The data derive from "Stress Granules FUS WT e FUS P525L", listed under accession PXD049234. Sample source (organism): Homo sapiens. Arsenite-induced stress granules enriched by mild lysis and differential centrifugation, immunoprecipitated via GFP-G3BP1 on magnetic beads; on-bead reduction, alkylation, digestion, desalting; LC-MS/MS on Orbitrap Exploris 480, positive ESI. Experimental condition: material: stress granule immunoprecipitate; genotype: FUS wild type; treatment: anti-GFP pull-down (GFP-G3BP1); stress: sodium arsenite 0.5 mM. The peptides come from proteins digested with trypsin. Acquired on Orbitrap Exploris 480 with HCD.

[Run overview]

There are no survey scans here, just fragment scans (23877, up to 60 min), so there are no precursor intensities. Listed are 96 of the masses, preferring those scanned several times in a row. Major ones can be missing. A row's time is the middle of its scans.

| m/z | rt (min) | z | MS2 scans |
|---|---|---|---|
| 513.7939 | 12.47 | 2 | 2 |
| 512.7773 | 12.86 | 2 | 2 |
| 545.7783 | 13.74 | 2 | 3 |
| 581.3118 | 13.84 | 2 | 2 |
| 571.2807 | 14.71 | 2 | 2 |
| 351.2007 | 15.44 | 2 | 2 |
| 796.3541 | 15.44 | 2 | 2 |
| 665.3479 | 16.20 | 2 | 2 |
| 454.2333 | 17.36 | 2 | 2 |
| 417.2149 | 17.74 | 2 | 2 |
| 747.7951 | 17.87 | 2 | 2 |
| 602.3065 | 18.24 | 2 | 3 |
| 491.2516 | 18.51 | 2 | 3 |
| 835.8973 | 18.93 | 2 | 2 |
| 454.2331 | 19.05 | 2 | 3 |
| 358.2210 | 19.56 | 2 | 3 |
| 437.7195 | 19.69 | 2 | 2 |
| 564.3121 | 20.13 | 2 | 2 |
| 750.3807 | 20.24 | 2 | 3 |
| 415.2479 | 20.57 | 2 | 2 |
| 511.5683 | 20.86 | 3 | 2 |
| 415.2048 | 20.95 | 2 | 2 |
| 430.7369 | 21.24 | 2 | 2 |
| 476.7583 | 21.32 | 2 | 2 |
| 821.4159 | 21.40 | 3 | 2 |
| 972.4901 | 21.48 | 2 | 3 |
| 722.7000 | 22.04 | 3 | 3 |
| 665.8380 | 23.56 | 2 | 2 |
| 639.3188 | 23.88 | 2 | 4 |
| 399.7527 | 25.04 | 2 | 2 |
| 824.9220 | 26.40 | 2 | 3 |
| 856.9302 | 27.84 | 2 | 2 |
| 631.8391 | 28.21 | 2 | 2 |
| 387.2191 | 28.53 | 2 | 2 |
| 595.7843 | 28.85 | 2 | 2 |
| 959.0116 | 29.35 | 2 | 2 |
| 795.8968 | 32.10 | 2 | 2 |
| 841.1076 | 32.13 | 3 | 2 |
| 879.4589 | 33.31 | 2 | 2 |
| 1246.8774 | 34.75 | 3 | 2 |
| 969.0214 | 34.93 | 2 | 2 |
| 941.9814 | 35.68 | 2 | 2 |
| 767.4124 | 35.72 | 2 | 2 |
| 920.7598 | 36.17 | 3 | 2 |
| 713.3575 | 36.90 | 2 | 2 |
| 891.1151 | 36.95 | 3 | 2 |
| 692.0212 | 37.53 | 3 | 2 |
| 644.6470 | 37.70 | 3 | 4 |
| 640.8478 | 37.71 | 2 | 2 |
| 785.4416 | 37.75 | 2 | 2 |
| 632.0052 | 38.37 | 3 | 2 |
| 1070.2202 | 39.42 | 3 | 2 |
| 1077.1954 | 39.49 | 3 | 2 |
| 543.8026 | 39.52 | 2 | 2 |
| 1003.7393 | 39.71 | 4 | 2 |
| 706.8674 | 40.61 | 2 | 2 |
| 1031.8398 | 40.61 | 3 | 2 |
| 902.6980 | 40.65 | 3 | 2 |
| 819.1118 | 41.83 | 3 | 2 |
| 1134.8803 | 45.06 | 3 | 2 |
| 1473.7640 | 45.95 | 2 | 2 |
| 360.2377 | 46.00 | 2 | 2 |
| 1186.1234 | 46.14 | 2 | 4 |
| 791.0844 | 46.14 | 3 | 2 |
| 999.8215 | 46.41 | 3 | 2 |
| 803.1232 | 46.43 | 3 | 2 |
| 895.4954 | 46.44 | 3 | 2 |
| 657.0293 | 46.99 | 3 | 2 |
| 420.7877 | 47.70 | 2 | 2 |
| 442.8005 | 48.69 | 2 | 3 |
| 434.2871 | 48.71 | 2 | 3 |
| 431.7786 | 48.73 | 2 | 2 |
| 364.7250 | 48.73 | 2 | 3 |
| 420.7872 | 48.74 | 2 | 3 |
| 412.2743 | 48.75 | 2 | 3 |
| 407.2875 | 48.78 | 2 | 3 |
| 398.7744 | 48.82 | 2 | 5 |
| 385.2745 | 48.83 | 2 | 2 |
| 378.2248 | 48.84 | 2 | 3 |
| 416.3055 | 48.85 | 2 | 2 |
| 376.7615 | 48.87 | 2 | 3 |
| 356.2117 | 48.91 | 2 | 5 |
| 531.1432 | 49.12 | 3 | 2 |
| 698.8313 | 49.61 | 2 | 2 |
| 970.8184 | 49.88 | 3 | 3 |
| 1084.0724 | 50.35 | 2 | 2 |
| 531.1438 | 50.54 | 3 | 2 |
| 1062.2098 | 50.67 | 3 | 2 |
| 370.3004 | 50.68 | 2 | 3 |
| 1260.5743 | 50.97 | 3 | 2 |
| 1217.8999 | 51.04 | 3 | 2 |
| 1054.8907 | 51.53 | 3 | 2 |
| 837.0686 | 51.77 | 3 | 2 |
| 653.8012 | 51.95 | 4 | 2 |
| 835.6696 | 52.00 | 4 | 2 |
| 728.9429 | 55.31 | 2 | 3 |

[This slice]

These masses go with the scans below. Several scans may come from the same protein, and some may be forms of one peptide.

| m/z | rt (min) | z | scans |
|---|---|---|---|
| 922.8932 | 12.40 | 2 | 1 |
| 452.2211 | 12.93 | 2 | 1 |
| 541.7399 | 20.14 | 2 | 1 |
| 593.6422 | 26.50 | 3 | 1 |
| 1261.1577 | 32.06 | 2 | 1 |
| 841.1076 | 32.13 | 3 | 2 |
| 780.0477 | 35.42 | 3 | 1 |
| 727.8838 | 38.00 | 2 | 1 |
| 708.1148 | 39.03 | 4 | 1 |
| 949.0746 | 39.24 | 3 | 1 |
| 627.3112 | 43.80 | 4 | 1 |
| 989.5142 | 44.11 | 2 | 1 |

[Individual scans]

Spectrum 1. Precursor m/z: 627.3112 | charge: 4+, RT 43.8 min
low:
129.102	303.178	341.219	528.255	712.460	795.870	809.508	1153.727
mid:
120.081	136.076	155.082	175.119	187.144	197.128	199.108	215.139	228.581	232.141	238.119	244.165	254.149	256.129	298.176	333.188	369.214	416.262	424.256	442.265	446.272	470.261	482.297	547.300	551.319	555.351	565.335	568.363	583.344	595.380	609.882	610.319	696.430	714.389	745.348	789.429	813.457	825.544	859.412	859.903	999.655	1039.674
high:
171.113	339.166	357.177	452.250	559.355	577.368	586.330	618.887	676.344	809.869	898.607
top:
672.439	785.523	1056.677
Annotation: 175.119 = y1, 303.178 = y2, 416.262 = y3, 547.300 = y4, 676.344 = y5, 789.429 = y6, 528.255 = b4, 859.412 = b7, 745.348 = b13++, 809.869 = b14++, 136.076 = imm(Y)
Top hit: IYNHPPHPTMSVDEVLEMLQR [0.90]

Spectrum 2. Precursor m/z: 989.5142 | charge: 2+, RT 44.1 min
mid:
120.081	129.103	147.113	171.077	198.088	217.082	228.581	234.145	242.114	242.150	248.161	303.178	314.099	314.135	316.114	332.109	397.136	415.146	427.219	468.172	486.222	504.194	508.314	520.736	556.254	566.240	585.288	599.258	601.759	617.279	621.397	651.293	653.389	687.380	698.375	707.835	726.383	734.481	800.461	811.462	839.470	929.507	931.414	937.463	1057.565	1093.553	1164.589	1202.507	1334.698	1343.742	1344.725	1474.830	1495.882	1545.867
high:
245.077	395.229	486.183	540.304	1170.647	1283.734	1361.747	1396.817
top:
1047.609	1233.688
Annotation: 147.113 = y1, 248.161 = y2, 395.229 = y3, 508.314 = y4, 621.397 = y5, 734.481 = y6, 1047.609 = y9, 1233.688 = y10, 1361.747 = y11, 1474.830 = y12, 1545.867 = y13, 245.077 = b2, 332.109 = b3, 504.194 = b5, 617.279 = b6, 931.414 = b8, 129.103 = y1-H2O, 1343.742 = y11-H2O, 1344.725 = y11-NH3, 314.099 = b3-H2O, 415.146 = b4-H2O, 486.183 = b5-H2O, 217.082 = a2, 242.150 = int LQ, 314.135 = int PSE, 427.219 = int PSEL, 540.304 = int PSELL, 653.389 = int PSELLI, 120.081 = imm(F)
Top hit: DESTALQWPSELLIFTK [0.99]

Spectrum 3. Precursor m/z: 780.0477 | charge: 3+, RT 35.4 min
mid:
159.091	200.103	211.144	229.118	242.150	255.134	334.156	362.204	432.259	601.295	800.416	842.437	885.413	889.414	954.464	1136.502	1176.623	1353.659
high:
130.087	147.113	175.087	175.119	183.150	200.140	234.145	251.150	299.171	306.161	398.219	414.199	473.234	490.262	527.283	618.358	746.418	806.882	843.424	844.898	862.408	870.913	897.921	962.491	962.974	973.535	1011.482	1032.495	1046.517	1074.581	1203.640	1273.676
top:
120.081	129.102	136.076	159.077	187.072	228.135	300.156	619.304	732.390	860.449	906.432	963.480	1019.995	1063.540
Annotation: nothing assigned
Top hit: no peptide assigned

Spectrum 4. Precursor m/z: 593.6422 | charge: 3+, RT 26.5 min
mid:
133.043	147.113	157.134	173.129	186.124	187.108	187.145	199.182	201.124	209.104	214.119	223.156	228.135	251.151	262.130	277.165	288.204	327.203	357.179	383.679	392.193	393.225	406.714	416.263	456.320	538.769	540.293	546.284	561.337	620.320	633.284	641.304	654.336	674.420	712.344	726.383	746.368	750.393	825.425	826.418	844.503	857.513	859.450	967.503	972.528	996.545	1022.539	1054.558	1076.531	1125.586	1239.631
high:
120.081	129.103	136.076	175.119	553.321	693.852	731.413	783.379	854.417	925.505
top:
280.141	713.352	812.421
Annotation: 175.119 = y1, 288.204 = y2, 416.263 = y3, 553.321 = y4, 277.165 = y4++, 713.352 = y5, 357.179 = y5++, 812.421 = y6, 406.714 = y6++, 925.505 = y7, 996.545 = y8, 1125.586 = y9, 1239.631 = y10, 620.320 = y10++, 693.852 = y11++, 750.393 = y12++, 546.284 = y13+++, 280.141 = b3, 393.225 = b4, 540.293 = b5, 654.336 = b6, 783.379 = b7, 392.193 = b7++, 854.417 = b8, 967.503 = b9, 746.368 = b13++, 262.130 = b3-H2O, 383.679 = b7-NH3++, 826.418 = a8, 209.104 = int AH, 223.156 = int HI-CO, 251.151 = int HI, 120.081 = imm(F), 133.043 = imm(C(cam))
Top hit: AAHIFNEALVC[+57.0215]HQIR [0.99]

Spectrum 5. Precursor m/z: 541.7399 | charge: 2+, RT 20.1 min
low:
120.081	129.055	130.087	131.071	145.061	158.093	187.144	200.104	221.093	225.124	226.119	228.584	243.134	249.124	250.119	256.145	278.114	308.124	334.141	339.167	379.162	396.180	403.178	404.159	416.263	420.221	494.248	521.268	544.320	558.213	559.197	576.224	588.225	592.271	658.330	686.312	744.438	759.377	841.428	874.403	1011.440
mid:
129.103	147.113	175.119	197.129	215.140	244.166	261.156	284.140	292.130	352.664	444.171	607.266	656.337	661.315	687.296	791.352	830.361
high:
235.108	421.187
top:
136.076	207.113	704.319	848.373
Annotation: 147.113 = y1, 261.156 = y2, 421.187 = y3, 607.266 = y4, 704.319 = y5, 352.664 = y5++, 791.352 = y6, 396.180 = y6++, 848.373 = y7, 1011.440 = y8, 235.108 = b2, 292.130 = b3, 379.162 = b4, 129.103 = y1-H2O, 130.087 = y1-NH3, 403.178 = y3-H2O, 404.159 = y3-NH3, 687.296 = y5-NH3, 830.361 = y7-H2O, 207.113 = a2, 145.061 = int GS, 221.093 = int YG, 256.145 = int PW-CO, 284.140 = int PW, 308.124 = int YGS, 444.171 = int PWC[+57.0215], 558.213 = int PWC[+57.0215]N, 136.076 = imm(Y)
Top hit: AYGSPWC[+57.0215]NK [0.99]

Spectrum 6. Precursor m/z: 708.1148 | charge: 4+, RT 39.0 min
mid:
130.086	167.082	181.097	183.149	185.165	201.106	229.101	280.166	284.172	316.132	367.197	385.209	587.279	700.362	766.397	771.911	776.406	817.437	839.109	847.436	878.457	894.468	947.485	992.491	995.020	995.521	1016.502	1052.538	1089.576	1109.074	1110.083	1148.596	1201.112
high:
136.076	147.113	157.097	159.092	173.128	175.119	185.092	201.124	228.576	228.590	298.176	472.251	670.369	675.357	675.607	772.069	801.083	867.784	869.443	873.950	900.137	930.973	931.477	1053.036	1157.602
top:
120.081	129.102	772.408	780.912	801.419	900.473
Annotation: 147.113 = y1, 284.172 = y2, 472.251 = y4, 587.279 = y5, 700.362 = y6, 847.436 = y7, 780.912 = y13++, 873.950 = y14++, 930.973 = y15++, 995.020 = y16++, 1052.538 = y17++, 1109.074 = y18++, 1157.602 = y19++, 772.069 = y19+++, 1201.112 = y20++, 801.083 = y20+++, 867.784 = y22+++, 900.137 = y23+++, 675.357 = y23++++, 229.101 = b2, 316.132 = b3, 129.102 = y1-H2O, 130.086 = y1-NH3, 771.911 = y13-H2O++, 772.408 = y13-NH3++, 1148.596 = y19-H2O++, 201.106 = a2, 157.097 = int PS-CO, 167.082 = int PS-H2O, 173.128 = int SL-CO, 185.092 = int PS, 201.124 = int SL, 280.166 = int PSL-H2O, 298.176 = int PSL, 385.209 = int PSLS, 120.081 = imm(F), 136.076 = imm(Y), 159.092 = imm(W), 675.607 = y23++++ 13C, 801.419 = y20+++ 13C, 900.473 = y23+++ 13C, 931.477 = y15++ 13C, 995.521 = y16++ 13C, 1053.036 = y17++ 13C
Top hit: MPSLSPIDKNWPSRPYLFLDSTHK [0.99]

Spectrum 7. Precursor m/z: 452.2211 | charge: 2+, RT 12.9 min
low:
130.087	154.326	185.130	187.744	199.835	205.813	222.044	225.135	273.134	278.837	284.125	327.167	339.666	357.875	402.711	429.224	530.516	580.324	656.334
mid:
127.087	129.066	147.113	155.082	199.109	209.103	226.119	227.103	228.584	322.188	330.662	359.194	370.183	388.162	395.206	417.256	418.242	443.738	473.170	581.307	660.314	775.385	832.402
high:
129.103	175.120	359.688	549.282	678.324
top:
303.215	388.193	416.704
Annotation: 175.120 = y1, 303.215 = y2, 418.242 = y3, 549.282 = y4, 678.324 = y5, 339.666 = y5++, 775.385 = y6, 388.193 = y6++, 832.402 = y7, 416.704 = y7++, 129.066 = b2, 226.119 = b3, 660.314 = y5-H2O, 330.662 = y5-H2O++, 127.087 = int GP-CO, 155.082 = int GP, 199.109 = int PE-CO, 227.103 = int PE, 284.125 = int GPE, 473.170 = int PEMD
Top hit: AGPEMDKR [0.99]

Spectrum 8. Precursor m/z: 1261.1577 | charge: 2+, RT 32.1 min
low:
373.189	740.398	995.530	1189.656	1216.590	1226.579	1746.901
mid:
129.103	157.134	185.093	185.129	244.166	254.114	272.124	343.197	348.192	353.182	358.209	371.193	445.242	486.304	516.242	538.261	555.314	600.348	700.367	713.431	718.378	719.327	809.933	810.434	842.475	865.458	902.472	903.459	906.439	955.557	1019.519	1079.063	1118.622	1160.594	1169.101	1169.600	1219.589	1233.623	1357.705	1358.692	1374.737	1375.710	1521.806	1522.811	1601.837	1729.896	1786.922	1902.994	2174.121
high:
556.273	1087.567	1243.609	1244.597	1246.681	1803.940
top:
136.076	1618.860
Annotation: 244.166 = y2, 358.209 = y3, 486.304 = y4, 600.348 = y5, 713.431 = y6, 842.475 = y7, 955.557 = y8, 1118.622 = y9, 1189.656 = y10, 1246.681 = y11, 1374.737 = y12, 1521.806 = y13, 1618.860 = y14, 809.933 = y14++, 1803.940 = y16, 902.472 = y16++, 1902.994 = y17, 995.530 = y18++, 2174.121 = y20, 1087.567 = y20++, 1169.101 = y21++, 185.129 = b2, 348.192 = b3, 445.242 = b4, 718.378 = b7, 903.459 = b9, 129.103 = y1-H2O, 1357.705 = y12-NH3, 1601.837 = y14-NH3, 1729.896 = y15-NH3, 865.458 = y15-NH3++, 1786.922 = y16-NH3, 1079.063 = y20-NH3++, 1160.594 = y21-NH3++, 700.367 = b7-H2O, 157.134 = a2, 185.093 = int PS, 254.114 = int PSS-H2O, 272.124 = int PSS, 371.193 = int PSSV, 373.189 = int QPF, 556.273 = int PSSVGQ, 136.076 = imm(Y), 810.434 = y14++ 13C, 1169.600 = y21++ 13C, 1522.811 = y13 13C
Top hit: ALYPSSVGQPFQGAYLEINKNPK [0.99]

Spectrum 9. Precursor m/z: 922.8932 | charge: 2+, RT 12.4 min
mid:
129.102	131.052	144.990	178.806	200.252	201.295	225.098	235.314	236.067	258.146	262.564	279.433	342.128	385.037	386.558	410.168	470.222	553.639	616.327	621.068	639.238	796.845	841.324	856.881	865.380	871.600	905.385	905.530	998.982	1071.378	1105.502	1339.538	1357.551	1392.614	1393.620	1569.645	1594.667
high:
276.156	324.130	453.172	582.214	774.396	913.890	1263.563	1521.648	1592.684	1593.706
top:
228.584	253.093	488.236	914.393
Annotation: 276.156 = y2, 488.236 = y4, 616.327 = y5, 774.396 = y7, 1105.502 = y10, 1263.563 = y12, 1392.614 = y13, 1521.648 = y14, 1592.684 = y15, 796.845 = y15++, 865.380 = y16++, 253.093 = b2, 324.130 = b3, 453.172 = b4, 582.214 = b5, 639.238 = b6, 1071.378 = b10, 1357.551 = b13, 1569.645 = b15, 129.102 = y1-H2O, 258.146 = y2-H2O, 470.222 = y4-H2O, 1339.538 = b13-H2O, 841.324 = b16-NH3++, 225.098 = a2, 913.890 = parent-H2O++, 342.128 = int PDE, 914.393 = parent-H2O++ 13C, 1393.620 = y13 13C
Top hit: DHAEEGTSEDGTKPDEK [0.99]

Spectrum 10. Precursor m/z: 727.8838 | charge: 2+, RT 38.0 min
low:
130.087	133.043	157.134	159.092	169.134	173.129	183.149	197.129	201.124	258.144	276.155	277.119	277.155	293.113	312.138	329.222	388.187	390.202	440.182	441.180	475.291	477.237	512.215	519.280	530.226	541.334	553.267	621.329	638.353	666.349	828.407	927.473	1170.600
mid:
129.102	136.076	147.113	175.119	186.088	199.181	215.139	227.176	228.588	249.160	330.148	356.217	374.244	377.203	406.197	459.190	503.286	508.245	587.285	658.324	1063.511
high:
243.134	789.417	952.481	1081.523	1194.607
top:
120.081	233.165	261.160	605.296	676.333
Annotation: 147.113 = y1, 276.155 = y2, 377.203 = y3, 508.245 = y4, 605.296 = y5, 676.333 = y6, 789.417 = y7, 952.481 = y8, 1081.523 = y9, 1194.607 = y10, 261.160 = b2, 374.244 = b3, 503.286 = b4, 666.349 = b5, 129.102 = y1-H2O, 130.087 = y1-NH3, 258.144 = y2-H2O, 587.285 = y5-H2O, 658.324 = y6-H2O, 1063.511 = y9-H2O, 233.165 = a2, 475.291 = a4, 638.353 = a5, 199.181 = int LL-CO, 215.139 = int LE-CO, 227.176 = int LL, 243.134 = int LE, 249.160 = int YI-CO, 277.155 = int YI, 293.113 = int EY, 312.138 = int PMT-H2O, 330.148 = int PMT, 356.217 = int LLE, 388.187 = int LEY-H2O, 406.197 = int LEY, 459.190 = int PMTE, 477.237 = int EYIA, 519.280 = int LLEY, 120.081 = imm(F), 136.076 = imm(Y)
Top hit: FLLEYIAPMTEK [0.99]

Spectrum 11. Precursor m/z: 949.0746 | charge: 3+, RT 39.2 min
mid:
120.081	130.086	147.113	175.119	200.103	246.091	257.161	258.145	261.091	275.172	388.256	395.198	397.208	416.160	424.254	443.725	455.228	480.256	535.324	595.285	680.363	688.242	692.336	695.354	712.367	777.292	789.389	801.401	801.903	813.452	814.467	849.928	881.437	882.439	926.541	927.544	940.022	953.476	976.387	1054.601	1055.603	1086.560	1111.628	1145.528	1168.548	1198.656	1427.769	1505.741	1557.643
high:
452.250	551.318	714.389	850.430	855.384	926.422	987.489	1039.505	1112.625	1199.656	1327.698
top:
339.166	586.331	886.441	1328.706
Annotation: 147.113 = y1, 275.172 = y2, 388.256 = y3, 535.324 = y4, 695.354 = y5, 855.384 = y6, 926.422 = y7, 1039.505 = y8, 1168.548 = y9, 1557.643 = y12, 261.091 = b2, 777.292 = b7, 976.387 = b9, 130.086 = y1-NH3, 257.161 = y2-H2O, 258.145 = y2-NH3, 688.242 = b6-H2O, 120.081 = imm(F)
Top hit: EMMDQAAAQLAQDNC[+57.0215]ELAC[+57.0215]C[+57.0215]FIQK [0.99]
Probably co-isolated: NMTSPIADFPAPPPYSAVTPPPDAFSR (3+), giving 175.119 = y1, 246.091 = b2, 480.256 = y4, 595.285 = y5, 692.336 = y6, 789.389 = y7, 886.441 = y8, 987.489 = y9, 1086.560 = y10, 1145.528 = b11

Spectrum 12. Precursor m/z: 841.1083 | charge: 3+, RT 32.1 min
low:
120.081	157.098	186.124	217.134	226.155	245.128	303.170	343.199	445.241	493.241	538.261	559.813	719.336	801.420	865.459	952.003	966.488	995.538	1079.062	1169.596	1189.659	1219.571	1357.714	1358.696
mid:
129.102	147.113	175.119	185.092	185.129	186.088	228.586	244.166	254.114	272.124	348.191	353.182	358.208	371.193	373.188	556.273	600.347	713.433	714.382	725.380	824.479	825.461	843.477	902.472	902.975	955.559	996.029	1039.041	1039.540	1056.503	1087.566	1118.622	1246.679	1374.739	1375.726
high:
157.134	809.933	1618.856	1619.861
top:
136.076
The same neutral mass as scan 8, in a different charge state and at about the same time. Shared peaks include scan 8's y9, y10, y11, y12, y14, y14++, y16++ and y20++.
Annotation: 147.113 = y1, 244.166 = y2, 358.208 = y3, 600.347 = y5, 713.433 = y6, 955.559 = y8, 1118.622 = y9, 559.813 = y9++, 1189.659 = y10, 1246.679 = y11, 1374.739 = y12, 1618.856 = y14, 809.933 = y14++, 902.472 = y16++, 952.003 = y17++, 1039.041 = y19++, 1087.566 = y20++, 725.380 = y20+++, 185.129 = b2, 348.191 = b3, 445.241 = b4, 129.102 = y1-H2O, 226.155 = y2-H2O, 1357.714 = y12-NH3, 801.420 = y14-NH3++, 1079.062 = y20-NH3++, 157.134 = a2, 157.098 = int VG, 185.092 = int PS, 186.088 = int GQ, 217.134 = int PF-CO, 245.128 = int PF, 254.114 = int PSS-H2O, 272.124 = int PSS, 371.193 = int PSSV, 373.188 = int QPF, 556.273 = int PSSVGQ, 120.081 = imm(F), 136.076 = imm(Y), 902.975 = y16++ 13C, 1039.540 = y19++ 13C, 1619.861 = y14 13C
Top hit: ALYPSSVGQPFQGAYLEINKNPK [0.99]

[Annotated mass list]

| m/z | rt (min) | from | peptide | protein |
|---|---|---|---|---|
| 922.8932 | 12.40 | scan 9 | DHAEEGTSEDGTKPDEK | GPATCH8 |
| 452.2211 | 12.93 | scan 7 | AGPEMDKR | CNOT1 |
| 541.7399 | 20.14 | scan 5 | AYGSPWC[+57.0215]NK | CNOT1 |
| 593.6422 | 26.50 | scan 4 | AAHIFNEALVC[+57.0215]HQIR | MYO1B |
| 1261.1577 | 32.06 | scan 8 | ALYPSSVGQPFQGAYLEINKNPK | MYO1B |
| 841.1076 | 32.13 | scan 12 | ALYPSSVGQPFQGAYLEINKNPK | MYO1B |
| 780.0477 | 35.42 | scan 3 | unassigned | - |
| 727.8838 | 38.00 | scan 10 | FLLEYIAPMTEK | PLOD1 |
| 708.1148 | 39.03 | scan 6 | MPSLSPIDKNWPSRPYLFLDSTHK | MYO1B |
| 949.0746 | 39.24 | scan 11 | EMMDQAAAQLAQDNC[+57.0215]ELAC[+57.0215]C[+57.0215]FIQK | CNOT1 |
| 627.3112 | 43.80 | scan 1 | IYNHPPHPTMSVDEVLEMLQR | CNOT1 |
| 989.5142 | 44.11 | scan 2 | DESTALQWPSELLIFTK | GPATCH8 |

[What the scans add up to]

- Scans 1, 5, 7 and 11: 4 peptides of CCR4-NOT transcription complex subunit 1 (CNOT1, A5YKK6). These scans cover residues 855-875, 1486-1509, 1515-1522 and 1700-1708 of its 2376 residues.
- Scans 2 and 9: 2 peptides of G patch domain-containing protein 8 (GPATCH8, Q9UKJ3). These scans cover residues 321-337 and 544-560 of its 1502 residues.
- Scans 4, 6, 8 and 12: 3 peptides of Unconventional myosin-Ib (MYO1B, O43795). These scans cover residues 603-617, 889-912 and 953-975 of its 1136 residues.